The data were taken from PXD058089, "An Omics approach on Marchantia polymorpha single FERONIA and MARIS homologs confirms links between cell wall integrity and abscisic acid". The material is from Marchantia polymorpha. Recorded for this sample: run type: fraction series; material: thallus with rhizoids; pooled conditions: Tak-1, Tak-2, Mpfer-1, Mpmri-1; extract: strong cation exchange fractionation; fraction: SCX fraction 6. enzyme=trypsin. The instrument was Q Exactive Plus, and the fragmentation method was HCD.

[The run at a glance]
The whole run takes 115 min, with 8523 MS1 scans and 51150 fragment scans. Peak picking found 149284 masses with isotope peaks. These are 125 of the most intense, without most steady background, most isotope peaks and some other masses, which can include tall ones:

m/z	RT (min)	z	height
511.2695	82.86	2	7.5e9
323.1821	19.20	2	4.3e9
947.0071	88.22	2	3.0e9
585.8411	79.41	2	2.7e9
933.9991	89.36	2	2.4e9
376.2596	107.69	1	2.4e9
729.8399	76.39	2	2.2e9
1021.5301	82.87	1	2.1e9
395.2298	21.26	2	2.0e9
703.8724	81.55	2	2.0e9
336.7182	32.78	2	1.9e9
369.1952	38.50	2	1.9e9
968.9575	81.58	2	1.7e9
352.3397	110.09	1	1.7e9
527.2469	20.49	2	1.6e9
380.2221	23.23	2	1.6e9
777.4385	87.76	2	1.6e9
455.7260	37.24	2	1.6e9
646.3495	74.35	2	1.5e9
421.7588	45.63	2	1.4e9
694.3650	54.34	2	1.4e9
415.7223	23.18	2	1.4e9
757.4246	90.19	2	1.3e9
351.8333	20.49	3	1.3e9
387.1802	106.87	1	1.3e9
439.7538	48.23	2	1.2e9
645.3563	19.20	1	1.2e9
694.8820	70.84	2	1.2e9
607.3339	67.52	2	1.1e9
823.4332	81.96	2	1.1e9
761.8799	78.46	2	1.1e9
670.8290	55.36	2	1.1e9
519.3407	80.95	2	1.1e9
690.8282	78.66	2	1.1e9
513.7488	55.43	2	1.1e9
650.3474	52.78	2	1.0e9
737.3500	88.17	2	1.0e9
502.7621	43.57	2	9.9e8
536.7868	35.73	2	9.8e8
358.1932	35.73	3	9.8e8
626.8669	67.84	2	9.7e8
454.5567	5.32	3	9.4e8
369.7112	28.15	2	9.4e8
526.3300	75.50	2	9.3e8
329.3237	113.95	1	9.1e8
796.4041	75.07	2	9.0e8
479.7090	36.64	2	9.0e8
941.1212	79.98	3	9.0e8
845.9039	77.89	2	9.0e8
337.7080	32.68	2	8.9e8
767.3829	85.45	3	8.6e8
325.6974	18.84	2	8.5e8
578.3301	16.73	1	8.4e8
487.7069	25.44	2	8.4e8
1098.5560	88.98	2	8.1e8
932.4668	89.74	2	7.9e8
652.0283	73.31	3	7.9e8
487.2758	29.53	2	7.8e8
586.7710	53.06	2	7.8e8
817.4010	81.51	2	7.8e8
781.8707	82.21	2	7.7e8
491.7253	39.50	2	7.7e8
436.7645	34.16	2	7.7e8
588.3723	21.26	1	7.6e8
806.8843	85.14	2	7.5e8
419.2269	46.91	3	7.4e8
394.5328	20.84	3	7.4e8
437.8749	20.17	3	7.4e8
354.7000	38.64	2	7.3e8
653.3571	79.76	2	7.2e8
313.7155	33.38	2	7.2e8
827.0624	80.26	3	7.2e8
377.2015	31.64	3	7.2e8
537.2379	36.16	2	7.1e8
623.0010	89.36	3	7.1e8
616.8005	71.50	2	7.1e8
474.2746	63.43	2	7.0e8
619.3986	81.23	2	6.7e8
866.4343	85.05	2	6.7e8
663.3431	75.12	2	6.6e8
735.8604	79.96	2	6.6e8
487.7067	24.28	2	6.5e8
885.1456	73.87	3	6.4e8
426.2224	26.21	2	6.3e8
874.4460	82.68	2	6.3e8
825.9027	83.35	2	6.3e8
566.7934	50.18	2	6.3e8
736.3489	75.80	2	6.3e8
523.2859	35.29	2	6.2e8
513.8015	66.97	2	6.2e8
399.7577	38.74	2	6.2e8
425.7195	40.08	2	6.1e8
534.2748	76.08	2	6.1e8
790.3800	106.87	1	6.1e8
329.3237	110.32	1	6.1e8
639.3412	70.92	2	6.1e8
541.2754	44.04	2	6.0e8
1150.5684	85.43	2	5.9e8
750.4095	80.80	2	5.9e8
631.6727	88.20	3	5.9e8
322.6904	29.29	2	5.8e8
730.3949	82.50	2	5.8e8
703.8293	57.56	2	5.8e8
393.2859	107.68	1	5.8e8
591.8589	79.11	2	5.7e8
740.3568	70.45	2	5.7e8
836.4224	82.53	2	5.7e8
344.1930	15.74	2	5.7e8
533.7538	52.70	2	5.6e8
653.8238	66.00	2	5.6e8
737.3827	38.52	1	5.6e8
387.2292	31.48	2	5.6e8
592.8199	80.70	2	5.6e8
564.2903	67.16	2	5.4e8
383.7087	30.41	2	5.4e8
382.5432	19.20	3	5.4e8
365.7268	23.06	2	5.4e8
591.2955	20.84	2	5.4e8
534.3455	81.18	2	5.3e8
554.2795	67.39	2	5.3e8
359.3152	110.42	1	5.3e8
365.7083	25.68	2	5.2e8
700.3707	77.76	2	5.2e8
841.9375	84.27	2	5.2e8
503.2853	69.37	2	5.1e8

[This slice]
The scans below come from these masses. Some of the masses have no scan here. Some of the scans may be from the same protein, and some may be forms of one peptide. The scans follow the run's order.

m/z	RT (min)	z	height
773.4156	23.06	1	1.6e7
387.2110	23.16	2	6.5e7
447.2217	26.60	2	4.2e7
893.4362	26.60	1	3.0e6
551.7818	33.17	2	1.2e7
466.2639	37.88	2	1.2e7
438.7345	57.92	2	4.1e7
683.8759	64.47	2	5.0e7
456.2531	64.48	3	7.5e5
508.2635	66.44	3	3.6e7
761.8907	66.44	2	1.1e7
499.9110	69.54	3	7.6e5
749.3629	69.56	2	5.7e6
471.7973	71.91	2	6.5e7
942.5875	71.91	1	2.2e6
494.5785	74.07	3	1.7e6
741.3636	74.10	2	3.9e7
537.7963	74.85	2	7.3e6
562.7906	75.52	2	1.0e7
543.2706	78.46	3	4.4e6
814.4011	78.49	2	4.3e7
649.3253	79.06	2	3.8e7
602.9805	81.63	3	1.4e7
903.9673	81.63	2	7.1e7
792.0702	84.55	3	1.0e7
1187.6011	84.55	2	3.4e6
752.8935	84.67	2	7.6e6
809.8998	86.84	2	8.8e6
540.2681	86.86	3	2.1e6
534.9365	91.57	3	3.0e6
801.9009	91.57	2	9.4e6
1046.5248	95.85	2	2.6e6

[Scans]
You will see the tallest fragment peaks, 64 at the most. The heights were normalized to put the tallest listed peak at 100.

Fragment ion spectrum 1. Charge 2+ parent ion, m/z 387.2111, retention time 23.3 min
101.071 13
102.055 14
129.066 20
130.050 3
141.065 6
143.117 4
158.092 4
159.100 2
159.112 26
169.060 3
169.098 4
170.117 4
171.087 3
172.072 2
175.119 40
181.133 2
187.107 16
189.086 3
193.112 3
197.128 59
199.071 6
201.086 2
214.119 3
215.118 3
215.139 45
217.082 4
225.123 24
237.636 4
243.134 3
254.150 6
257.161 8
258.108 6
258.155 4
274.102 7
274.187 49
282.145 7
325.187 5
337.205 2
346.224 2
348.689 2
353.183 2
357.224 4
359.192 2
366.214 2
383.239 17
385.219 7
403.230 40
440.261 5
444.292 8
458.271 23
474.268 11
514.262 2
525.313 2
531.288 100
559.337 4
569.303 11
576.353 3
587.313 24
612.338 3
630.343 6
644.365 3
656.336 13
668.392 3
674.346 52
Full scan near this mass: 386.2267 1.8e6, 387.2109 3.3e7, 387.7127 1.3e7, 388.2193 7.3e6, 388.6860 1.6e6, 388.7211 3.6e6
Ion assignments: 175.119 y1; 274.187 y2; 403.230 y3; 474.268 y4; 237.636 y4^2+; 531.288 y5; 243.134 b2; 158.092 y1-NH3; 257.161 y2-NH3; 385.219 y3-H2O; 514.262 y5-NH3; 225.123 b2-H2O; 282.145 b3-H2O; 353.183 b4-H2O; 102.055 a1; 215.139 a2; 101.071 internal-GA-CO; 129.066 internal-GA; 201.086 internal-AE; 258.108 internal-GAE
Best candidate: ELGAEVR
How sure: 0.99
Competing matches: -
Protein: Allene oxide synthase (AXG93_1748s1120, A0A176VJS1)

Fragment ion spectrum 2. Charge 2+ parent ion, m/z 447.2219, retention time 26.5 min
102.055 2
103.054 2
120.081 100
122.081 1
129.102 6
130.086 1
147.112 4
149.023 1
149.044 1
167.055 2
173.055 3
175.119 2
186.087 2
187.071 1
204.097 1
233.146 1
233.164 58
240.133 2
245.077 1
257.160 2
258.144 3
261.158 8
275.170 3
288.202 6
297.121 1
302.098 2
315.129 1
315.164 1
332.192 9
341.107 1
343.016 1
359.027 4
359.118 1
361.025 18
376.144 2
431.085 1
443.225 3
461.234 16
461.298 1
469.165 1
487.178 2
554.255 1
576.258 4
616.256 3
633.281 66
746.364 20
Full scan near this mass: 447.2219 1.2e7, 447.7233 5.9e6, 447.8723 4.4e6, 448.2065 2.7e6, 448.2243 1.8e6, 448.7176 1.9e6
Ion assignments: 147.112 y1; 275.170 y2; 332.192 y3; 461.234 y4; 576.258 y5; 633.281 y6; 746.364 y7; 261.158 b2; 129.102 y1-H2O; 130.086 y1-NH3; 257.160 y2-H2O; 258.144 y2-NH3; 315.164 y3-NH3; 443.225 y4-H2O; 616.256 y6-NH3; 233.164 a2; 173.055 internal-GD; 186.087 internal-GQ; 187.071 internal-EG; 245.077 internal-DE; 297.121 internal-EGQ-H2O; 302.098 internal-GDE; 315.129 internal-EGQ; 359.118 internal-GDEG; 102.055 E immonium; 120.081 F immonium
Best candidate: FLGDEGQK
How sure: 0.99
Competing matches: -
Protein: Allene oxide synthase (AXG93_1748s1120, A0A176VJS1)

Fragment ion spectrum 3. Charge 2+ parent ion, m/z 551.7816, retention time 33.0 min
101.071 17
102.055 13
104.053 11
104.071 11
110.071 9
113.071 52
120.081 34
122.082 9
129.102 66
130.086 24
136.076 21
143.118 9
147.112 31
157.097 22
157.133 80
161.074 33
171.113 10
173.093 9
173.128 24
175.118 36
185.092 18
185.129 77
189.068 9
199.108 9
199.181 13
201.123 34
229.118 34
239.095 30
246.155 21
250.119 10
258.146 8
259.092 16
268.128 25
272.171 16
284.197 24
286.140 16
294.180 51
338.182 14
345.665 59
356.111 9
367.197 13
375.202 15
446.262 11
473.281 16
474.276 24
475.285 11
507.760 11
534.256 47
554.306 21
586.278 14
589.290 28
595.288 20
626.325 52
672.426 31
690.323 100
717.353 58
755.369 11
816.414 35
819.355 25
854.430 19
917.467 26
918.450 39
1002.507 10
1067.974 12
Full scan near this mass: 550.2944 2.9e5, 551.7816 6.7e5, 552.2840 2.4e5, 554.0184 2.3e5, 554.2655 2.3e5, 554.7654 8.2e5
Ion assignments: 175.118 y1; 246.155 y2; 375.202 y3; 589.290 y5; 717.353 y6; 816.414 y7; 917.467 y8; 507.760 y9^2+; 185.092 b2; 286.140 b3; 268.128 b3-H2O; 367.197 b4-H2O; 157.097 a2; 258.146 a3; 101.071 Q immonium; 102.055 E immonium
Best candidate: SPTVQDVEAR picked at isotope +1
How sure: 0.90
Competing matches: AIVEPAM[+15.9949]AER, 0.05
Another sequence also explains some of the peaks.
Protein: Carbonic anhydrase (Mp_6g07320, A0AAF6BPH0)

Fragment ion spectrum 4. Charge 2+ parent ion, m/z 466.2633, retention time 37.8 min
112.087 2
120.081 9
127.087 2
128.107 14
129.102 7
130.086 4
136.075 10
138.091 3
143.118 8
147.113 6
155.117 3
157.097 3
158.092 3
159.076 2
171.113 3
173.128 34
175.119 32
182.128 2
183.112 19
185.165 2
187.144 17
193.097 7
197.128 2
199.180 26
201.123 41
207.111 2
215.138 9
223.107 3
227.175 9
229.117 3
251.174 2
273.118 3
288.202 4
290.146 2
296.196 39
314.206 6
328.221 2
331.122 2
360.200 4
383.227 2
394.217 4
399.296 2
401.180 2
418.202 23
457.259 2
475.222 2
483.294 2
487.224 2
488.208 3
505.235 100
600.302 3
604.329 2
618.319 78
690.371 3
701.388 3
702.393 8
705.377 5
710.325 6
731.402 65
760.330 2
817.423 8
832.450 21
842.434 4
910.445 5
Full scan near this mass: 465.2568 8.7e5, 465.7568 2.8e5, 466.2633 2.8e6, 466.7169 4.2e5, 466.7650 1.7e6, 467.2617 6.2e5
Ion assignments: 175.119 y1; 290.146 y2; 418.202 y4; 505.235 y5; 618.319 y6; 731.402 y7; 832.450 y8; 201.123 b2; 314.206 b3; 158.092 y1-NH3; 273.118 y2-NH3; 401.180 y4-NH3; 487.224 y5-H2O; 488.208 y5-NH3; 600.302 y6-H2O; 183.112 b2-H2O; 296.196 b3-H2O; 173.128 a2; 457.259 precursor-H2O^2+; 187.144 internal-TI-CO; 197.128 internal-TI-H2O; 199.180 internal-II-CO; 215.138 internal-TI; 227.175 internal-II; 328.221 internal-TII; 331.122 internal-SGAD; 112.087 R-NH3 immonium
Best candidate: VTIISGADR
How sure: 0.99
Competing matches: -
Protein: FAD/NAD(P)-binding domain-containing protein (AXG93_3833s1250, A0A176VN79)

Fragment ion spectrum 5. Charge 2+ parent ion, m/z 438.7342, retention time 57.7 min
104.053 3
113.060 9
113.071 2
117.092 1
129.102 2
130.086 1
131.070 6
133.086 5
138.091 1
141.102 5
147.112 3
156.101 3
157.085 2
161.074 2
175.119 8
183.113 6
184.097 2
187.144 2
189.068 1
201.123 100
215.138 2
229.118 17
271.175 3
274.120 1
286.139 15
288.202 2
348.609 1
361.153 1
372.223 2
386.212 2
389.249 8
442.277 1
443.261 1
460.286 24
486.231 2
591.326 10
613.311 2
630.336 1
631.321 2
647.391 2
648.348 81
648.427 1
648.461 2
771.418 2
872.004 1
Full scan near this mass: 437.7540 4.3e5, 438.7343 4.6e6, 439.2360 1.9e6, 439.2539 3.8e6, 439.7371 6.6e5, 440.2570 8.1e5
Ion assignments: 175.119 y1; 288.202 y2; 389.249 y3; 460.286 y4; 591.326 y5; 648.348 y6; 229.118 b2; 286.139 b3; 271.175 y2-NH3; 372.223 y3-NH3; 442.277 y4-H2O; 443.261 y4-NH3; 630.336 y6-H2O; 631.321 y6-NH3; 201.123 a2; 161.074 internal-GM-CO; 187.144 internal-TL-CO; 189.068 internal-GM; 215.138 internal-TL; 361.153 internal-GMAT; 104.053 M immonium
Best candidate: DLGMATLR
How sure: 0.99
Competing matches: -
Protein: Allene oxide synthase (AXG93_1748s1120, A0A176VJS1)

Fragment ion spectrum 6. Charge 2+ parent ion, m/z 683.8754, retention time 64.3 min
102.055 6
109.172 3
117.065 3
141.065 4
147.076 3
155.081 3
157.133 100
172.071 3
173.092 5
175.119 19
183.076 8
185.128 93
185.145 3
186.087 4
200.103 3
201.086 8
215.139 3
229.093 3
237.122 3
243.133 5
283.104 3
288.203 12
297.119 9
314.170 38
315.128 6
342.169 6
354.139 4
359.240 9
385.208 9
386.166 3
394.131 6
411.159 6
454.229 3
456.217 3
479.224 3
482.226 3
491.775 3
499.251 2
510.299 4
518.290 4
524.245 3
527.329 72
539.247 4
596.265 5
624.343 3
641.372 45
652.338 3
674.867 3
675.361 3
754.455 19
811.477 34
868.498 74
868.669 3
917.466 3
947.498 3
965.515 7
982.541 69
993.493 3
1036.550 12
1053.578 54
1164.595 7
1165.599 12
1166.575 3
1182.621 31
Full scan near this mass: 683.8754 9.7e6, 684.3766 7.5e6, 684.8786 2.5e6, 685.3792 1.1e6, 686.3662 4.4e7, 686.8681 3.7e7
Ion assignments: 175.119 y1; 288.203 y2; 359.240 y3; 527.329 y5; 641.372 y6; 754.455 y7; 811.477 y8; 868.498 y9; 982.541 y10; 491.775 y10^2+; 1053.578 y11; 1182.621 y12; 185.128 b2; 314.170 b3; 385.208 b4; 499.251 b5; 510.299 y5-NH3; 624.343 y6-NH3; 965.515 y10-NH3; 1036.550 y11-NH3; 1165.599 y12-NH3; 482.226 b5-NH3; 539.247 b6-NH3; 596.265 b7-NH3; 157.133 a2; 674.867 precursor-H2O^2+; 675.361 precursor-NH3^2+; 172.071 internal-NG; 173.092 internal-EA-CO; 183.076 internal-EA-H2O; 186.087 internal-AN; 201.086 internal-EA; 215.139 internal-IE-CO; 229.093 internal-NGG; 243.133 internal-IE; 297.119 internal-EAN-H2O; 315.128 internal-EAN; 102.055 E immonium
Best candidate: AIEANGGLNPAALR
How sure: 0.99
Competing matches: -
Protein: Allene oxide synthase (AXG93_1748s1120, A0A176VJS1)

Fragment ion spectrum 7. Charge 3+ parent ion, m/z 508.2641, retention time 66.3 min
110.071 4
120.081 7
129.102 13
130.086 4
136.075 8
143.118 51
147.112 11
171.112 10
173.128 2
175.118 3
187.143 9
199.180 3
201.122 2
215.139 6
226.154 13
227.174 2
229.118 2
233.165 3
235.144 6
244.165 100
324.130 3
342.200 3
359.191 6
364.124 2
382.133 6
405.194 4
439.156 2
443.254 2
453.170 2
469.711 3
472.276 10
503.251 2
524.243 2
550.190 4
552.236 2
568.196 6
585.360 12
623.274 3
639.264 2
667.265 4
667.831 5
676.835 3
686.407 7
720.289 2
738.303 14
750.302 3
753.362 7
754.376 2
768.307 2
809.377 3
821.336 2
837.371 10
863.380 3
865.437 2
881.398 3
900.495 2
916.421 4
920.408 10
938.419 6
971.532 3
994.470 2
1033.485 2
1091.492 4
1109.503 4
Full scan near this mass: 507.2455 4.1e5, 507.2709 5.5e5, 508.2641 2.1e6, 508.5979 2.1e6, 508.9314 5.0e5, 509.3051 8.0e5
Ion assignments: 147.112 y1; 244.165 y2; 359.191 y3; 472.276 y4; 585.360 y5; 686.407 y6; 900.495 y8; 971.532 y9; 676.835 y12^2+; 171.112 b2; 552.236 b5; 623.274 b6; 738.303 b7; 837.371 b8; 938.419 b9; 469.711 b9^2+; 129.102 y1-H2O; 130.086 y1-NH3; 226.154 y2-H2O; 667.831 y12-H2O^2+; 720.289 b7-H2O; 920.408 b9-H2O; 1033.485 b10-H2O; 143.118 a2; 524.243 a5; 809.377 a8; 173.128 internal-VT-CO; 187.143 internal-TL-CO; 199.180 internal-LI-CO; 201.122 internal-VT; 215.139 internal-TL; 227.174 internal-LI; 229.118 internal-ID; 324.130 internal-DHA; 342.200 internal-LID; 364.124 internal-EDH-H2O; 382.133 internal-EDH; 439.156 internal-DHAD; 453.170 internal-EDHA; 110.071 H immonium
Best candidate: GLEDHADVTLIDPK
How sure: 0.99
Competing matches: -
Protein: FAD/NAD(P)-binding domain-containing protein (AXG93_3833s1250, A0A176VN79)

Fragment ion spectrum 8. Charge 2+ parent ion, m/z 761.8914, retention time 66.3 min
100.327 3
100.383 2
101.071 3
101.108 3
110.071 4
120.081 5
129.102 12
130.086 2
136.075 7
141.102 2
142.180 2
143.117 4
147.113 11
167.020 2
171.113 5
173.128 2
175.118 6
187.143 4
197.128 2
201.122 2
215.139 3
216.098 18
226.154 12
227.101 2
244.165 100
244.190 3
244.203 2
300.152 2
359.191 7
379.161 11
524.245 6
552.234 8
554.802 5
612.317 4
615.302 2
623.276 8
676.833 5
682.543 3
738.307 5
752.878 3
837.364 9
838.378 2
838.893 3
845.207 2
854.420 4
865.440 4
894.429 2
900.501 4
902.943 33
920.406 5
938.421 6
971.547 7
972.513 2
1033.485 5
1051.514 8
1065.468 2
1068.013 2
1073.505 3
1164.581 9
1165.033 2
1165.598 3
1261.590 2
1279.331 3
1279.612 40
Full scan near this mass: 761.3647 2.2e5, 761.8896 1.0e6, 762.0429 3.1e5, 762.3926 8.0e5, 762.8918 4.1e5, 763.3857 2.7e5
The same neutral mass as scan 7, at another charge and at about the same time. Shared peaks include that scan's b8, b9, y1, y2, y3, y8, y9 and y12^2+.
Ion assignments: 147.113 y1; 244.165 y2; 359.191 y3; 900.501 y8; 971.547 y9; 554.802 y10^2+; 612.317 y11^2+; 676.833 y12^2+; 171.113 b2; 300.152 b3; 552.234 b5; 623.276 b6; 738.307 b7; 837.364 b8; 938.421 b9; 1051.514 b10; 1164.581 b11; 1279.612 b12; 129.102 y1-H2O; 130.086 y1-NH3; 226.154 y2-H2O; 920.406 b9-H2O; 1033.485 b10-H2O; 1261.590 b12-H2O; 143.117 a2; 524.245 a5; 752.878 precursor-H2O^2+; 173.128 internal-VT-CO; 187.143 internal-TL-CO; 197.128 internal-TL-H2O; 201.122 internal-VT; 215.139 internal-TL; 101.108 K immonium; 110.071 H immonium
Best candidate: GLEDHADVTLIDPK
How sure: 0.99
Competing matches: -
Protein: FAD/NAD(P)-binding domain-containing protein (AXG93_3833s1250, A0A176VN79)

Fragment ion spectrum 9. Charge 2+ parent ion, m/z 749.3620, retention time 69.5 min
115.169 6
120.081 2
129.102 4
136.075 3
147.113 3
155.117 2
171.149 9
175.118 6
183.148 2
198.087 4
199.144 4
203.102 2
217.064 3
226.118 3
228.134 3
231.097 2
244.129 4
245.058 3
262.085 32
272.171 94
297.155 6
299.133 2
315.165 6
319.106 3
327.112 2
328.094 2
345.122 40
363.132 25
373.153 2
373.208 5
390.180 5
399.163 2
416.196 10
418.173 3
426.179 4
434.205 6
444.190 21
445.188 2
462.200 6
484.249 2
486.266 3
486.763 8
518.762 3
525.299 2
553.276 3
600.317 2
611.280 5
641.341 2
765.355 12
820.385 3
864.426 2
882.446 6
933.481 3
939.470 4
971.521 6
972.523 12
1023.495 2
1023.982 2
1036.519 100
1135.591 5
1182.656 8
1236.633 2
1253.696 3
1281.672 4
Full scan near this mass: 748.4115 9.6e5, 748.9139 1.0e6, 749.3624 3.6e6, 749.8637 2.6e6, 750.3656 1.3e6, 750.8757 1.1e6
Ion assignments: 175.118 y1; 272.171 y2; 484.249 y4; 882.446 y8; 939.470 y9; 1036.519 y10; 518.762 y10^2+; 1135.591 y11; 1236.633 y12; 262.085 b2; 363.132 b3; 462.200 b4; 864.426 y8-H2O; 198.087 b2-CH4SO; 245.058 b2-NH3; 299.133 b3-CH4SO; 345.122 b3-H2O; 444.190 b4-H2O; 434.205 a4; 553.276 internal-PGPPGF; 611.280 internal-PPGFPD; 120.081 F immonium
Best candidate: M[+15.9949]NTVPGPPGFPDPR
How sure: 0.99
Competing matches: -
Protein: Allene oxide synthase (AXG93_1748s1120, A0A176VJS1)
Looks chimeric with: DKAPLPPGSFIPEK, charge 2, m/z 748.41; its peaks: 147.113 y1; 244.129 b2; 315.165 b3; 373.208 y3; 525.299 b5; 971.521 y9

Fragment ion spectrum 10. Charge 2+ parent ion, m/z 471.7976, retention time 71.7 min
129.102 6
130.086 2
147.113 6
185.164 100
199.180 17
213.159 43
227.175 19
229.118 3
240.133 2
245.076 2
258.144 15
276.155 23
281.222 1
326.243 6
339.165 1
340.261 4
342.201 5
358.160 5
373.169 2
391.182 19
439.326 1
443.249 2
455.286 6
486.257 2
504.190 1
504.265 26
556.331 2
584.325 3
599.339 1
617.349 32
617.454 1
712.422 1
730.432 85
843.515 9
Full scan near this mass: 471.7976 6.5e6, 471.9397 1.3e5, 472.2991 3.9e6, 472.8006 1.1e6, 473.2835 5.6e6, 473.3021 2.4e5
Ion assignments: 147.113 y1; 276.155 y2; 391.182 y3; 504.265 y4; 617.349 y5; 730.432 y6; 843.515 y7; 213.159 b2; 326.243 b3; 439.326 b4; 129.102 y1-H2O; 130.086 y1-NH3; 258.144 y2-H2O; 373.169 y3-H2O; 486.257 y4-H2O; 599.339 y5-H2O; 712.422 y6-H2O; 185.164 a2; 199.180 internal-II-CO; 227.175 internal-II; 229.118 internal-LD; 245.076 internal-DE; 340.261 internal-IIL; 342.201 internal-LLD; 358.160 internal-LDE; 455.286 internal-ILLD
Best candidate: VIILLDEK
How sure: 0.99
Competing matches: -
Protein: Allene oxide synthase (AXG93_1748s1120, A0A176VJS1)

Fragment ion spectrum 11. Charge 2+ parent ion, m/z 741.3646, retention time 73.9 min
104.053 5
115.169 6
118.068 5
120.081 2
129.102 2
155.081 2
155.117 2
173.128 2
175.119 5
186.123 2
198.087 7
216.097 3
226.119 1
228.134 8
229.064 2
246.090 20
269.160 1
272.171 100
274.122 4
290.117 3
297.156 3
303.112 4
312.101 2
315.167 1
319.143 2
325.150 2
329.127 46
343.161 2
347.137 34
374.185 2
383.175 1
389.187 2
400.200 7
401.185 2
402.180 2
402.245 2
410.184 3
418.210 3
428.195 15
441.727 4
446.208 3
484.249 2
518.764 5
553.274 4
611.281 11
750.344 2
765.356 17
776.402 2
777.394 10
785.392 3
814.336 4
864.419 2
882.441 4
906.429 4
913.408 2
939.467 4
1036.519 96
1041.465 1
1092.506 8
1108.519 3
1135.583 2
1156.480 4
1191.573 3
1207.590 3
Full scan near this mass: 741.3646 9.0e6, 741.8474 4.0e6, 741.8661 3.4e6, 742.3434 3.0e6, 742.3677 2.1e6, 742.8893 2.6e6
Relative to scan 9, this peptide measures about 15.99 Da lighter. Shared peaks include that scan's y1, y2, y4, y8, y9, y10, y10^2+ and y11. Shifted by that mass: that scan's b2 to 246.090, b3 to 347.137, b4 to 446.208.
Ion assignments: 175.119 y1; 272.171 y2; 484.249 y4; 785.392 y7; 882.441 y8; 441.727 y8^2+; 939.467 y9; 1036.519 y10; 518.764 y10^2+; 1135.583 y11; 246.090 b2; 347.137 b3; 446.208 b4; 229.064 b2-NH3; 329.127 b3-H2O; 428.195 b4-H2O; 319.143 a3; 418.210 a4; 155.081 internal-PG; 198.087 internal-NT-H2O; 216.097 internal-NT; 297.156 internal-NTV-H2O; 315.167 internal-NTV; 553.274 internal-PGPPGF; 611.281 internal-PPGFPD; 104.053 M immonium; 120.081 F immonium
Best candidate: MNTVPGPPGFPDPR
How sure: 0.99
Competing matches: -
Protein: Allene oxide synthase (AXG93_1748s1120, A0A176VJS1)

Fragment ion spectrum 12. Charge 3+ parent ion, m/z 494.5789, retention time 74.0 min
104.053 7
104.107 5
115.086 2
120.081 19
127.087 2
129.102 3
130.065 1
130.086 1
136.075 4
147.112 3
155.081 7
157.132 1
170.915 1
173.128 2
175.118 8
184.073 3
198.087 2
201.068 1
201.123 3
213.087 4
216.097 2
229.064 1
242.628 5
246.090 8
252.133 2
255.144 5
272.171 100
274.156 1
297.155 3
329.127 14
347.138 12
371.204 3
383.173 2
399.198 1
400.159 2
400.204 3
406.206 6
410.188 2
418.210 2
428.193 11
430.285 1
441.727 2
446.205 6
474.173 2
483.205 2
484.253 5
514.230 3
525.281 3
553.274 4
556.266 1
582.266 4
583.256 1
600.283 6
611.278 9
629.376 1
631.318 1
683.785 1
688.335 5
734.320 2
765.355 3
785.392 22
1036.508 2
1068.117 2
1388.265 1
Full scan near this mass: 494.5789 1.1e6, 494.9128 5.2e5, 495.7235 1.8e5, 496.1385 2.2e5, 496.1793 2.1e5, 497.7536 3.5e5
Same neutral mass as scan 11, at another charge and at about the same time. Recurring here: that scan's b3, b4, y1, y2, y4, y7, y8^2+ and y10.
Ion assignments: 175.118 y1; 272.171 y2; 484.253 y4; 242.628 y4^2+; 631.318 y5; 688.335 y6; 785.392 y7; 441.727 y8^2+; 1036.508 y10; 246.090 b2; 347.138 b3; 446.205 b4; 600.283 b6; 255.144 y2-NH3; 229.064 b2-NH3; 329.127 b3-H2O; 428.193 b4-H2O; 582.266 b6-H2O; 583.256 b6-NH3; 418.210 a4; 127.087 internal-PG-CO; 155.081 internal-PG; 173.128 internal-TV-CO; 198.087 internal-NT-H2O; 201.123 internal-TV; 213.087 internal-PD; 216.097 internal-NT; 252.133 internal-PGP; 399.198 internal-PPGF; 406.206 internal-PGPPG; 514.230 internal-PGFPD; 553.274 internal-PGPPGF; 611.278 internal-PPGFPD; 104.053 M immonium; 120.081 F immonium
Best candidate: MNTVPGPPGFPDPR
How sure: 0.99
Competing matches: -
Protein: Allene oxide synthase (AXG93_1748s1120, A0A176VJS1)

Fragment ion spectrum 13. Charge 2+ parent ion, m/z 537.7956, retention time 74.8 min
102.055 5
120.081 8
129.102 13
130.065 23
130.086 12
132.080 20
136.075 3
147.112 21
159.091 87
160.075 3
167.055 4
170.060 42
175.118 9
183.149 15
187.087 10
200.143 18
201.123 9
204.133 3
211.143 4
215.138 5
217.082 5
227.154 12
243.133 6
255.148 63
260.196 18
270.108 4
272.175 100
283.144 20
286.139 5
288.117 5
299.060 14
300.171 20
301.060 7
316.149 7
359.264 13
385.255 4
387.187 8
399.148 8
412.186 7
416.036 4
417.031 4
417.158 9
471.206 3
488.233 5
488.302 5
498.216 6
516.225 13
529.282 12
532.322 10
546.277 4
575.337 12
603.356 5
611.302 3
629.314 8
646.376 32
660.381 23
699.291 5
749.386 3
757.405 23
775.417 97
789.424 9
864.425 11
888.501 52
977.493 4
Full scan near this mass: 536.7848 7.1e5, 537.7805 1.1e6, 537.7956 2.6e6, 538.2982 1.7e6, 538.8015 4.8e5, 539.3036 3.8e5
Ion assignments: 147.112 y1; 260.196 y2; 359.264 y3; 488.302 y4; 575.337 y5; 646.376 y6; 775.417 y7; 888.501 y8; 300.171 b2; 129.102 y1-H2O; 130.086 y1-NH3; 757.405 y7-H2O; 272.175 a2; 529.282 precursor-NH3^2+; 215.138 internal-LE-CO; 217.082 internal-SE; 243.133 internal-LE; 270.108 internal-EAS-H2O; 288.117 internal-EAS; 316.149 internal-SEV; 387.187 internal-ASEV; 417.158 internal-EASE; 102.055 E immonium; 159.091 W immonium
Best candidate: WLEASEVLK
How sure: 0.99
Competing matches: -
Protein: FAD/NAD(P)-binding domain-containing protein (AXG93_3833s1250, A0A176VN79)
Looks chimeric with: GDLEGAFLPR, charge 2, m/z 537.78; its peaks: 175.118 y1; 286.139 b3; 385.255 y3; 532.322 y4; 603.356 y5; 660.381 y6; 789.424 y7

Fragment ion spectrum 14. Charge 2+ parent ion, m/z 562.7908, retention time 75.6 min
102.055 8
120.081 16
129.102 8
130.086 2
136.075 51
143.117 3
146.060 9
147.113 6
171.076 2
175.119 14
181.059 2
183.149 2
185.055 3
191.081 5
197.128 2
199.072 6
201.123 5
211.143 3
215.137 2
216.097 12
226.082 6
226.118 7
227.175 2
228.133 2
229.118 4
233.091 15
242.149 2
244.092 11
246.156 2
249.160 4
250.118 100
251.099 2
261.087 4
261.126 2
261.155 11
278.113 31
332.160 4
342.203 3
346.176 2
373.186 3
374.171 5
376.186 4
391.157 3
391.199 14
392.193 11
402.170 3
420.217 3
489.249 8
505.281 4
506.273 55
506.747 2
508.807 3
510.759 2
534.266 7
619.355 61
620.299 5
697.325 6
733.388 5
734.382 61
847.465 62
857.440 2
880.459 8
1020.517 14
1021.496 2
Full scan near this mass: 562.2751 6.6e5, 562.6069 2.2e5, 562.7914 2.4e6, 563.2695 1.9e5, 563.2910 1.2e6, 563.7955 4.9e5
Ion assignments: 175.119 y1; 246.156 y2; 506.273 y4; 619.355 y5; 734.382 y6; 847.465 y7; 278.113 b2; 391.199 b3; 392.193 y3-NH3; 489.249 y4-NH3; 261.087 b2-NH3; 373.186 b3-H2O; 374.171 b3-NH3; 250.118 a2; 183.149 internal-IP-CO; 201.123 internal-LD-CO; 211.143 internal-IP; 229.118 internal-LD; 332.160 internal-PYA; 342.203 internal-LDI; 136.075 Y immonium
Best candidate: NYLDIPYAR
How sure: 0.99
Competing matches: -
Protein: FAD/NAD(P)-binding domain-containing protein (AXG93_3833s1250, A0A176VN79)

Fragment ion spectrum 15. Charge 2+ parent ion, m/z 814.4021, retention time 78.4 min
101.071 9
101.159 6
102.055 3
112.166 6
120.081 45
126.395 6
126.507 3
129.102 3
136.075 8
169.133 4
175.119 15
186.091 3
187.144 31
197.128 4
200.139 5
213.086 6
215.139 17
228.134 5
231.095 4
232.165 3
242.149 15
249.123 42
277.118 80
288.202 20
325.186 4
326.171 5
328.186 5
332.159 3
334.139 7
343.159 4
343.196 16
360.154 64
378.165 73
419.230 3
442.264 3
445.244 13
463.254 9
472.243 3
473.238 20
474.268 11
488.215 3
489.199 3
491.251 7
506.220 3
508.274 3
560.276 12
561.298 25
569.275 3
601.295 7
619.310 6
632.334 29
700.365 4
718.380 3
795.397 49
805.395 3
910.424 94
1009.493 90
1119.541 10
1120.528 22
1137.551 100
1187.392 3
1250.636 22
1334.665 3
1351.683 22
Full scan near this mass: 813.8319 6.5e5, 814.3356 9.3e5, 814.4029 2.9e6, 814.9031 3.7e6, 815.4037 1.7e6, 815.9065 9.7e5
Ion assignments: 175.119 y1; 288.202 y2; 474.268 y4; 561.298 y5; 632.334 y6; 795.397 y7; 910.424 y8; 1009.493 y9; 1137.551 y10; 569.275 y10^2+; 1250.636 y11; 1351.683 y12; 277.118 b2; 378.165 b3; 491.251 b4; 619.310 b5; 718.380 b6; 1119.541 y10-H2O; 1120.528 y10-NH3; 560.276 y10-H2O^2+; 1334.665 y12-NH3; 360.154 b3-H2O; 473.238 b4-H2O; 601.295 b5-H2O; 700.365 b6-H2O; 249.123 a2; 463.254 a4; 805.395 precursor-H2O^2+; 187.144 internal-TI-CO; 197.128 internal-TI-H2O; 200.139 internal-QV-CO; 213.086 internal-ET-H2O; 215.139 internal-TI; 228.134 internal-QV; 231.095 internal-ET; 242.149 internal-IQ; 325.186 internal-TIQ-H2O; 343.159 internal-QVD; 343.196 internal-TIQ; 442.264 internal-TIQV; 506.220 internal-QVDY; 101.071 Q immonium; 102.055 E immonium; 120.081 F immonium; 136.075 Y immonium
Best candidate: FETIQVDYASGELR
How sure: 0.99
Competing matches: -
Protein: Allene oxide synthase (AXG93_1748s1120, A0A176VJS1)

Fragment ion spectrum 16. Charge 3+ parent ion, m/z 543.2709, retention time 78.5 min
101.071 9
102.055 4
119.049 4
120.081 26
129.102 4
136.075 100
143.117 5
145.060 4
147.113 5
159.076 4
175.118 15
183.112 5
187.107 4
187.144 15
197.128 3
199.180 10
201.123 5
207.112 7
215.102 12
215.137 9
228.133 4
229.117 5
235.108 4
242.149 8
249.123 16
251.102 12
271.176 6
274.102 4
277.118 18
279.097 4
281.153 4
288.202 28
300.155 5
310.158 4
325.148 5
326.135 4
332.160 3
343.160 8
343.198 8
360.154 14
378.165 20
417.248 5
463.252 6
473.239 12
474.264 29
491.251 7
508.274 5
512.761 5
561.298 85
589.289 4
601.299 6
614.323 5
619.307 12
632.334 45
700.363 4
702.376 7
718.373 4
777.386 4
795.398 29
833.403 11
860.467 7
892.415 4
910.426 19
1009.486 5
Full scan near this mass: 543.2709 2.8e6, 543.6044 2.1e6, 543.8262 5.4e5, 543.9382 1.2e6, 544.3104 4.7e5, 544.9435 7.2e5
Same neutral mass as scan 15, in a different charge state and at about the same time. The peaks in common include that scan's y1, y2, y4, y5, y6, y7, y8 and y9.
Ion assignments: 175.118 y1; 288.202 y2; 417.248 y3; 474.264 y4; 561.298 y5; 281.153 y5^2+; 632.334 y6; 795.398 y7; 910.426 y8; 1009.486 y9; 277.118 b2; 378.165 b3; 491.251 b4; 619.307 b5; 718.373 b6; 833.403 b7; 271.176 y2-NH3; 614.323 y6-H2O; 777.386 y7-H2O; 892.415 y8-H2O; 360.154 b3-H2O; 473.239 b4-H2O; 601.299 b5-H2O; 700.363 b6-H2O; 249.123 a2; 463.252 a4; 145.060 internal-SG; 159.076 internal-AS; 187.107 internal-VD-CO; 187.144 internal-TI-CO; 197.128 internal-TI-H2O; 207.112 internal-YA-CO; 215.102 internal-VD; 215.137 internal-TI; 228.133 internal-QV; 235.108 internal-YA; 242.149 internal-IQ; 251.102 internal-DY-CO; 274.102 internal-SGE; 279.097 internal-DY; 300.155 internal-GEL; 343.160 internal-QVD; 343.198 internal-TIQ; 101.071 Q immonium; 102.055 E immonium; 120.081 F immonium; 136.075 Y immonium
Best candidate: FETIQVDYASGELR
How sure: 0.99
Competing matches: -
Protein: Allene oxide synthase (AXG93_1748s1120, A0A176VJS1)

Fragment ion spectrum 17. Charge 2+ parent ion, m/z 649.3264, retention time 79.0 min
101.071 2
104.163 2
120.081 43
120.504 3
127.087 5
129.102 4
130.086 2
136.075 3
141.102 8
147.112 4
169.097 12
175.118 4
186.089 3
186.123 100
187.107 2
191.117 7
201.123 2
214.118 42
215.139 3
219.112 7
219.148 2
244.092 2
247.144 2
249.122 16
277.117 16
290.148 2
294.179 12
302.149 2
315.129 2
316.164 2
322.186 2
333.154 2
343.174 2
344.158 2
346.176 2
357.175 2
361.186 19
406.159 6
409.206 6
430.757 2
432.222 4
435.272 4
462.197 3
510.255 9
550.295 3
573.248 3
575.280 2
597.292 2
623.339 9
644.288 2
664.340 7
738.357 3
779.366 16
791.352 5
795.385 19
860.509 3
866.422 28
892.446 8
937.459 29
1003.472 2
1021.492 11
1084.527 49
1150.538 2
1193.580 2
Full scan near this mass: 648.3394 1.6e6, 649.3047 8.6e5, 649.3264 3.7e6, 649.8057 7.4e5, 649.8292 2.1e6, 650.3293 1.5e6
Ion assignments: 147.112 y1; 294.179 y2; 409.206 y3; 510.255 y4; 623.339 y5; 738.357 y6; 795.385 y7; 866.422 y8; 937.459 y9; 1084.527 y10; 214.118 b2; 361.186 b3; 432.222 b4; 129.102 y1-H2O; 130.086 y1-NH3; 343.174 b3-H2O; 344.158 b3-NH3; 186.123 a2; 191.117 internal-FA-CO; 215.139 internal-IT; 219.112 internal-FA; 219.148 internal-VF-CO; 244.092 internal-AGD; 247.144 internal-VF; 290.148 internal-FAA; 315.129 internal-AAGD; 357.175 internal-AGDI; 120.081 F immonium
Best candidate: NVFAAGDITDFK
How sure: 0.99
Competing matches: -
Protein: FAD/NAD(P)-binding domain-containing protein (AXG93_3833s1250, A0A176VN79)

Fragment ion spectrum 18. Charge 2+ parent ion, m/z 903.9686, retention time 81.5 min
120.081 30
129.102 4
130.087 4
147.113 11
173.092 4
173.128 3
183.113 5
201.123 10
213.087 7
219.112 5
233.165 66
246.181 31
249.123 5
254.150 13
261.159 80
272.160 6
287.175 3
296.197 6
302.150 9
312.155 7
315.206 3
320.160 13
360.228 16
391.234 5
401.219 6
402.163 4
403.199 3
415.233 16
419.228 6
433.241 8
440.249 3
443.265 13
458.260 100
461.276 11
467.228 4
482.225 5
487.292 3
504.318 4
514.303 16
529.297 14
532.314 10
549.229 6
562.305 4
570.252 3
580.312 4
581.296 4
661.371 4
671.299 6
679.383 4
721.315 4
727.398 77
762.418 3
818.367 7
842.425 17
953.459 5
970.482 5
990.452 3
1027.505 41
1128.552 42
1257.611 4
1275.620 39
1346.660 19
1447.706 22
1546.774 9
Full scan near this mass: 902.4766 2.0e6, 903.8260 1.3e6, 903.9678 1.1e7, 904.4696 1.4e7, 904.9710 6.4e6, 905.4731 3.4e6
Ion assignments: 147.113 y1; 246.181 y2; 458.260 y4; 529.297 y5; 727.398 y7; 842.425 y8; 970.482 y9; 1027.505 y10; 1128.552 y11; 1275.620 y12; 1346.660 y13; 1447.706 y14; 1546.774 y15; 261.159 b2; 360.228 b3; 461.276 b4; 532.314 b5; 679.383 b6; 129.102 y1-H2O; 130.087 y1-NH3; 440.249 y4-H2O; 953.459 y9-NH3; 1257.611 y12-H2O; 443.265 b4-H2O; 514.303 b5-H2O; 661.371 b6-H2O; 762.418 b7-H2O; 233.165 a2; 504.318 a5; 173.092 internal-TA; 173.128 internal-VT-CO; 183.113 internal-VT-H2O; 201.123 internal-VT; 213.087 internal-DP; 219.112 internal-AF; 249.123 internal-FT; 254.150 internal-VTA-H2O; 272.160 internal-VTA; 302.150 internal-TAF-H2O; 312.155 internal-PDV; 320.160 internal-TAF; 402.163 internal-TGQD; 419.228 internal-VTAF; 482.225 internal-PTAPD; 581.296 internal-PTAPDV; 120.081 F immonium
Best candidate: FIVTAFTGQDPTAPDVK
How sure: 0.99
Competing matches: -
Protein: Allene oxide synthase (AXG93_1748s1120, A0A176VJS1)

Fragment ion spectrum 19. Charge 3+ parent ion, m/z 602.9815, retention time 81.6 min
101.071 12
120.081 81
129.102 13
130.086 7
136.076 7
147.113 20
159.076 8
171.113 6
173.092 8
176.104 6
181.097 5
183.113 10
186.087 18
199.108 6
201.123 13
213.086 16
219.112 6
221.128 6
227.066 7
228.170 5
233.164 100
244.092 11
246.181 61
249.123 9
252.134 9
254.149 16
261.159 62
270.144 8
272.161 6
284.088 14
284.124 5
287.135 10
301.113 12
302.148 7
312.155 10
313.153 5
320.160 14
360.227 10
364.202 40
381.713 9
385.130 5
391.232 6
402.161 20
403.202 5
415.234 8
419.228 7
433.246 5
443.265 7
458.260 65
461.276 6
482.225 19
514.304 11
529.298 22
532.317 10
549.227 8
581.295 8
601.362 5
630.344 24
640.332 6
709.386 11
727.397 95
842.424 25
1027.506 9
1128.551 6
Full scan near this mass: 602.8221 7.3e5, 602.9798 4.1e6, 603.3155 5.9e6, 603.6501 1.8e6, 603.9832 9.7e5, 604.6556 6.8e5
Same neutral mass as scan 18, in a different charge state and at about the same time. Recurring here: scan 18's y1, y2, y4, y5, y7, y8, y10 and y11.
Ion assignments: 147.113 y1; 246.181 y2; 458.260 y4; 529.298 y5; 630.344 y6; 727.397 y7; 364.202 y7^2+; 842.424 y8; 1027.506 y10; 1128.551 y11; 261.159 b2; 360.227 b3; 461.276 b4; 532.317 b5; 129.102 y1-H2O; 130.086 y1-NH3; 228.170 y2-H2O; 709.386 y7-H2O; 443.265 b4-H2O; 514.304 b5-H2O; 233.164 a2; 159.076 internal-TG; 171.113 internal-PT-CO; 173.092 internal-TA; 181.097 internal-PT-H2O; 183.113 internal-VT-H2O; 186.087 internal-GQ; 199.108 internal-PT; 201.123 internal-VT; 213.086 internal-DP; 219.112 internal-AF; 221.128 internal-FT-CO; 244.092 internal-QD; 249.123 internal-FT; 252.134 internal-PTA-H2O; 254.149 internal-VTA-H2O; 270.144 internal-PTA; 272.161 internal-VTA; 284.124 internal-APD; 287.135 internal-TGQ; 301.113 internal-GQD; 302.148 internal-TAF-H2O; 312.155 internal-PDV; 320.160 internal-TAF; 402.161 internal-TGQD; 419.228 internal-VTAF; 482.225 internal-PTAPD; 581.295 internal-PTAPDV; 101.071 Q immonium; 120.081 F immonium
Best candidate: FIVTAFTGQDPTAPDVK
How sure: 0.99
Competing matches: -
Protein: Allene oxide synthase (AXG93_1748s1120, A0A176VJS1)

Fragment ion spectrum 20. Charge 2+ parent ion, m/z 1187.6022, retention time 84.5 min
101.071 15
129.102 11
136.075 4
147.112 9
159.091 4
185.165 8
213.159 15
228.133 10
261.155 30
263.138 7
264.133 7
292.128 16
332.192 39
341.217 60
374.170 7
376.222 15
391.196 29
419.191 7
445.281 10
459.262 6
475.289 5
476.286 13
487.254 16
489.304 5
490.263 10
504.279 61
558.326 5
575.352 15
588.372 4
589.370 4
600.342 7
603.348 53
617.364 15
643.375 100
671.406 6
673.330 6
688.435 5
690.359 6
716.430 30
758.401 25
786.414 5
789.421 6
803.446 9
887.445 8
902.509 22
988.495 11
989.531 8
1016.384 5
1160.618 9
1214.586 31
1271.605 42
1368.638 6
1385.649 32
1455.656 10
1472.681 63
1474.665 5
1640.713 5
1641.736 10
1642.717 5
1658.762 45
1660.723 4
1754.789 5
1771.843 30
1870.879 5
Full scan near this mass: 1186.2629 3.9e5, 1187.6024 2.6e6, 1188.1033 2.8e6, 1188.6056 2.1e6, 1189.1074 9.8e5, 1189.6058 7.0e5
Ion assignments: 147.112 y1; 261.155 y2; 332.192 y3; 643.375 y6; 758.401 y7; 887.445 y8; 988.495 y9; 1214.586 y11; 1271.605 y12; 1385.649 y13; 1472.681 y14; 1658.762 y15; 1771.843 y16; 213.159 b2; 341.217 b3; 504.279 b4; 603.348 b5; 716.430 b6; 902.509 b7; 129.102 y1-H2O; 1455.656 y14-NH3; 1641.736 y15-NH3; 487.254 b4-NH3; 185.165 a2; 476.286 a4; 575.352 a5; 688.435 a6; 228.133 internal-VQ; 263.138 internal-YV; 264.133 internal-QY-CO; 292.128 internal-QY; 376.222 internal-YVL; 391.196 internal-VQY; 490.263 internal-VQYV; 101.071 Q immonium; 136.075 Y immonium; 159.091 W immonium
Best candidate: LVQYVLWSNGPETEDPTLANK
How sure: 0.99
Competing matches: -
Protein: Allene oxide synthase (AXG93_1748s1120, A0A176VJS1)

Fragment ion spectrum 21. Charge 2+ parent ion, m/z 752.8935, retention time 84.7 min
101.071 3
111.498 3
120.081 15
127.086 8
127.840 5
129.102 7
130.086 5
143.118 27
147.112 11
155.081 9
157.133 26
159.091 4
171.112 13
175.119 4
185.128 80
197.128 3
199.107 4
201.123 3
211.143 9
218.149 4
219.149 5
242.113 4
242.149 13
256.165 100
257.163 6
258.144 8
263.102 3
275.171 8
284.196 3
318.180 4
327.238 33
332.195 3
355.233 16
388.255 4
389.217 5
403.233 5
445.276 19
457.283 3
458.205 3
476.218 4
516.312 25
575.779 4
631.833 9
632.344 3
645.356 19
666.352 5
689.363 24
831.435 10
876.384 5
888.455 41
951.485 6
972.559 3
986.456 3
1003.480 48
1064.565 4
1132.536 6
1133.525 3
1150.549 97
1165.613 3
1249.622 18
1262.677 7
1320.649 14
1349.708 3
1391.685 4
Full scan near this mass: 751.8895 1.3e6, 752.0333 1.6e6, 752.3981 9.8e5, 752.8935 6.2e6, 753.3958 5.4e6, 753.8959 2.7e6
Ion assignments: 147.112 y1; 275.171 y2; 388.255 y3; 445.276 y4; 516.312 y5; 645.356 y6; 831.435 y7; 888.455 y8; 1003.480 y9; 1150.549 y10; 575.779 y10^2+; 1249.622 y11; 1320.649 y12; 1391.685 y13; 185.128 b2; 256.165 b3; 355.233 b4; 129.102 y1-H2O; 130.086 y1-NH3; 258.144 y2-NH3; 986.456 y9-NH3; 1132.536 y10-H2O; 1133.525 y10-NH3; 157.133 a2; 327.238 a4; 143.118 internal-AV-CO; 171.112 internal-AV; 242.149 internal-LQ; 263.102 internal-FD; 318.180 internal-AVF; 389.217 internal-AAVF; 101.071 Q immonium; 120.081 F immonium; 159.091 W immonium
Best candidate: LAAVFDGWEAGLQK
How sure: 0.99
Competing matches: -
Protein: Allene oxide synthase (AXG93_1748s1120, A0A176VJS1)

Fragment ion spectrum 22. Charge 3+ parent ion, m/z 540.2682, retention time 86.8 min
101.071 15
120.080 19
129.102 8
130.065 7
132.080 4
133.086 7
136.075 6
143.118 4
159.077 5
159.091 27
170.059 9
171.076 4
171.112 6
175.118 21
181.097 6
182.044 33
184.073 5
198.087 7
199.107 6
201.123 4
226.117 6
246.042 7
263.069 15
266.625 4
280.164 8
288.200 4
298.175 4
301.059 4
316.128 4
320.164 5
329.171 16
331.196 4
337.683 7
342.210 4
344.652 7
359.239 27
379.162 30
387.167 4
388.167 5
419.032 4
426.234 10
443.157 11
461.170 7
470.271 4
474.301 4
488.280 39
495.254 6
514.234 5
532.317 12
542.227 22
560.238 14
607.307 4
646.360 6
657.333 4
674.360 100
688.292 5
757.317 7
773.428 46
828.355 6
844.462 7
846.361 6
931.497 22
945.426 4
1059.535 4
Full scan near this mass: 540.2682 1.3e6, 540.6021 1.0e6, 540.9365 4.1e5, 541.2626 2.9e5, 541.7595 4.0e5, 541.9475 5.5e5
Ion assignments: 175.118 y1; 288.200 y2; 359.239 y3; 488.280 y4; 674.360 y5; 337.683 y5^2+; 773.428 y6; 844.462 y7; 931.497 y8; 263.069 b2; 461.170 b4; 560.238 b5; 688.292 b6; 846.361 b8; 945.426 b9; 342.210 y3-NH3; 470.271 y4-H2O; 657.333 y5-NH3; 329.171 y5-NH3^2+; 443.157 b4-H2O; 542.227 b5-H2O; 757.317 b7-H2O; 828.355 b8-H2O; 143.118 internal-AV-CO; 159.077 internal-SA; 171.112 internal-AV; 181.097 internal-PT-H2O; 199.107 internal-PT; 201.123 internal-TV; 280.164 internal-PTV-H2O; 298.175 internal-PTV; 316.128 internal-WE; 387.167 internal-WEA; 426.234 internal-PTVQ; 101.071 Q immonium; 159.091 W immonium
Best candidate: DM[+15.9949]PTVQSAVWEALR
How sure: 0.99
Competing matches: -
Protein: Allene oxide synthase (AXG93_1748s1120, A0A176VJS1)

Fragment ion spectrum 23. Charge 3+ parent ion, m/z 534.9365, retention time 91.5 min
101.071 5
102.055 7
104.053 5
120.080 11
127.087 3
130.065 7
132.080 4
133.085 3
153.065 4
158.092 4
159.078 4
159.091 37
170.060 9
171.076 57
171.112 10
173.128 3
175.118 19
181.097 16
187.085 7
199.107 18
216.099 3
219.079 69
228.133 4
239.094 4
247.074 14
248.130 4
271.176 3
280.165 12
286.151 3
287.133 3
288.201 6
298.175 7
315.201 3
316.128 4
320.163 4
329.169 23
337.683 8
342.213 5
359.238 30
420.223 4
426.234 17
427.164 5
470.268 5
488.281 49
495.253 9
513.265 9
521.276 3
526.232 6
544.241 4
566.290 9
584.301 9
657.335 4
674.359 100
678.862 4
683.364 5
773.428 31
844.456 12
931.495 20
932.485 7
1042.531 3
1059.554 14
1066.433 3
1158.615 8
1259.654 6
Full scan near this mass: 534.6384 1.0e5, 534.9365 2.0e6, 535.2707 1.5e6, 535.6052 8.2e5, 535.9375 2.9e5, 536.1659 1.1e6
Against scan 22, this peptide measures about 16.00 Da lighter. Shared peaks include scan 22's y2, y3, y4, y5, y5^2+, y6, y7 and y8. Shifted by that mass: scan 22's b2 to 247.074, b5 to 544.241.
Ion assignments: 175.118 y1; 288.201 y2; 359.238 y3; 488.281 y4; 674.359 y5; 337.683 y5^2+; 773.428 y6; 844.456 y7; 931.495 y8; 1059.554 y9; 1158.615 y10; 678.862 y12^2+; 247.074 b2; 544.241 b5; 158.092 y1-NH3; 271.176 y2-NH3; 342.213 y3-NH3; 470.268 y4-H2O; 657.335 y5-NH3; 329.169 y5-NH3^2+; 1042.531 y9-NH3; 521.276 y9-H2O^2+; 427.164 b4-H2O; 526.232 b5-H2O; 219.079 a2; 316.128 a3; 159.078 internal-SA; 171.112 internal-AV; 181.097 internal-PT-H2O; 199.107 internal-PT; 216.099 internal-QS; 228.133 internal-VQ; 280.165 internal-PTV-H2O; 286.151 internal-VW; 287.133 internal-QSA; 298.175 internal-PTV; 426.234 internal-PTVQ; 513.265 internal-PTVQS; 584.301 internal-PTVQSA; 101.071 Q immonium; 102.055 E immonium; 104.053 M immonium; 159.091 W immonium
Best candidate: DMPTVQSAVWEALR
How sure: 0.99
Competing matches: -
Protein: Allene oxide synthase (AXG93_1748s1120, A0A176VJS1)

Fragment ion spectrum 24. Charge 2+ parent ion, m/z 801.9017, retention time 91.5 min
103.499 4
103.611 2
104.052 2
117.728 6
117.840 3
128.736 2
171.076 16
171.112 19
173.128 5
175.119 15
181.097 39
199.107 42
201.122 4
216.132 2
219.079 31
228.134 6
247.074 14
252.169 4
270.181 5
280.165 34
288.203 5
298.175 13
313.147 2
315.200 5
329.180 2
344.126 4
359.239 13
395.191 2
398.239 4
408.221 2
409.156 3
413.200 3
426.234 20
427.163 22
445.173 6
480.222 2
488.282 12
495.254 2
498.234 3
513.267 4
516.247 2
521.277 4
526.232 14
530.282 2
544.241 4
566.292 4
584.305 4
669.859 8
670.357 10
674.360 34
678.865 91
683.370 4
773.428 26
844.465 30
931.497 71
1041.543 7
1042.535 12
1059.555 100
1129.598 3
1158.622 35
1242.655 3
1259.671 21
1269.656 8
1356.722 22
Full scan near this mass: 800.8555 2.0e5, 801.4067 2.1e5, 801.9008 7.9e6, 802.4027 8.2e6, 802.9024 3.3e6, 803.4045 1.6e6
Same neutral mass as scan 23, in a different charge state and at about the same time. Recurring here: scan 23's y4, y5, y6, y7, y8, y9, y10 and y12^2+.
Ion assignments: 175.119 y1; 288.203 y2; 359.239 y3; 488.282 y4; 674.360 y5; 773.428 y6; 844.465 y7; 931.497 y8; 1059.555 y9; 530.282 y9^2+; 1158.622 y10; 1259.671 y11; 1356.722 y12; 678.865 y12^2+; 247.074 b2; 344.126 b3; 445.173 b4; 544.241 b5; 1041.543 y9-H2O; 1042.535 y9-NH3; 521.277 y9-H2O^2+; 1242.655 y11-NH3; 669.859 y12-H2O^2+; 670.357 y12-NH3^2+; 427.163 b4-H2O; 526.232 b5-H2O; 219.079 a2; 516.247 a5; 171.112 internal-AV; 173.128 internal-TV-CO; 181.097 internal-PT-H2O; 199.107 internal-PT; 201.122 internal-TV; 228.134 internal-VQ; 280.165 internal-PTV-H2O; 298.175 internal-PTV; 329.180 internal-TVQ; 426.234 internal-PTVQ; 513.267 internal-PTVQS; 584.305 internal-PTVQSA; 104.052 M immonium
Best candidate: DMPTVQSAVWEALR
How sure: 0.99
Competing matches: -
Protein: Allene oxide synthase (AXG93_1748s1120, A0A176VJS1)

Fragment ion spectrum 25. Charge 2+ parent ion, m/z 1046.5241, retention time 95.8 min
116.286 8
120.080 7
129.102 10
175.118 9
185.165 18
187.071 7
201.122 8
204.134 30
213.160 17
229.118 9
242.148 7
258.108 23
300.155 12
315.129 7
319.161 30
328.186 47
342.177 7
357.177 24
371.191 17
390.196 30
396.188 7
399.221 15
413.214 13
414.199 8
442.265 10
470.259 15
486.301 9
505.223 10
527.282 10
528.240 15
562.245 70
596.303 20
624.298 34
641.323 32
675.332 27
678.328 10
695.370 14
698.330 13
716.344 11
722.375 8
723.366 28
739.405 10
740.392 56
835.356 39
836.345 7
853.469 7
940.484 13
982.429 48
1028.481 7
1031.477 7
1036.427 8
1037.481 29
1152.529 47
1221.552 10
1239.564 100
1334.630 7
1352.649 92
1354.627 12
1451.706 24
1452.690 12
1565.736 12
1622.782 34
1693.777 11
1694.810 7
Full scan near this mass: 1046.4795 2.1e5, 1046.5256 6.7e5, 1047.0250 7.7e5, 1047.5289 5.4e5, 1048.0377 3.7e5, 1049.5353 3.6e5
Ion assignments: none made
Best candidate: unassigned

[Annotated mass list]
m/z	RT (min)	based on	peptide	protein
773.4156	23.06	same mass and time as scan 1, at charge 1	ELGAEVR	Allene oxide synthase (A0A176VJS1)
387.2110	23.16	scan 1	ELGAEVR	Allene oxide synthase (A0A176VJS1)
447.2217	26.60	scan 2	FLGDEGQK	Allene oxide synthase (A0A176VJS1)
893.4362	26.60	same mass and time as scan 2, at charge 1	FLGDEGQK	Allene oxide synthase (A0A176VJS1)
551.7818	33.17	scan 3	SPTVQDVEAR picked at isotope +1	Carbonic anhydrase (A0AAF6BPH0)
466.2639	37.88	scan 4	VTIISGADR	FAD/NAD(P)-binding domain-containing protein (A0A176VN79)
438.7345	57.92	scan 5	DLGMATLR	Allene oxide synthase (A0A176VJS1)
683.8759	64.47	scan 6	AIEANGGLNPAALR	Allene oxide synthase (A0A176VJS1)
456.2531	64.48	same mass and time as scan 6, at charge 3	AIEANGGLNPAALR	Allene oxide synthase (A0A176VJS1)
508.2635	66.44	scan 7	GLEDHADVTLIDPK	FAD/NAD(P)-binding domain-containing protein (A0A176VN79)
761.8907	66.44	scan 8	GLEDHADVTLIDPK	FAD/NAD(P)-binding domain-containing protein (A0A176VN79)
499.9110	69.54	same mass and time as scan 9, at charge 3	M[+15.9949]NTVPGPPGFPDPR	Allene oxide synthase (A0A176VJS1)
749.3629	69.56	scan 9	M[+15.9949]NTVPGPPGFPDPR	Allene oxide synthase (A0A176VJS1)
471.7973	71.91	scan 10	VIILLDEK	Allene oxide synthase (A0A176VJS1)
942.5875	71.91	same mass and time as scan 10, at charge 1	VIILLDEK	Allene oxide synthase (A0A176VJS1)
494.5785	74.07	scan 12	MNTVPGPPGFPDPR	Allene oxide synthase (A0A176VJS1)
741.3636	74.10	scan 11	MNTVPGPPGFPDPR	Allene oxide synthase (A0A176VJS1)
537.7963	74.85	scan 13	WLEASEVLK	FAD/NAD(P)-binding domain-containing protein (A0A176VN79)
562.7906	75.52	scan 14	NYLDIPYAR	FAD/NAD(P)-binding domain-containing protein (A0A176VN79)
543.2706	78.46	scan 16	FETIQVDYASGELR	Allene oxide synthase (A0A176VJS1)
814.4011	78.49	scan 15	FETIQVDYASGELR	Allene oxide synthase (A0A176VJS1)
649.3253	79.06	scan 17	NVFAAGDITDFK	FAD/NAD(P)-binding domain-containing protein (A0A176VN79)
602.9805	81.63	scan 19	FIVTAFTGQDPTAPDVK	Allene oxide synthase (A0A176VJS1)
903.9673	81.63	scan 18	FIVTAFTGQDPTAPDVK	Allene oxide synthase (A0A176VJS1)
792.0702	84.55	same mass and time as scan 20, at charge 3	LVQYVLWSNGPETEDPTLANK	Allene oxide synthase (A0A176VJS1)
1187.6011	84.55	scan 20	LVQYVLWSNGPETEDPTLANK	Allene oxide synthase (A0A176VJS1)
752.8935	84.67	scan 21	LAAVFDGWEAGLQK	Allene oxide synthase (A0A176VJS1)
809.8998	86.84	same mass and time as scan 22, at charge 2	DM[+15.9949]PTVQSAVWEALR	Allene oxide synthase (A0A176VJS1)
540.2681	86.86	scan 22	DM[+15.9949]PTVQSAVWEALR	Allene oxide synthase (A0A176VJS1)
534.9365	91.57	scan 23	DMPTVQSAVWEALR	Allene oxide synthase (A0A176VJS1)
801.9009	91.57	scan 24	DMPTVQSAVWEALR	Allene oxide synthase (A0A176VJS1)
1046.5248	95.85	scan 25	unassigned	-

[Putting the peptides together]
- Scans 1, 2, 5, 6, 9, 10, 11, 12, 15, 16, 18, 19, 20, 21, 22, 23 and 24: 11 peptides of Allene oxide synthase (AXG93_1748s1120, A0A176VJS1). These scans cover residues 128-149, 219-232, 241-265, 386-392, 394-421, 479-507 and 530-543 of its 619 residues.
- Scans 4, 7, 8, 13, 14 and 17: 5 peptides of FAD/NAD(P)-binding domain-containing protein (AXG93_3833s1250, A0A176VN79). These scans cover residues 23-45, 159-167, 233-241 and 265-276 of its 362 residues.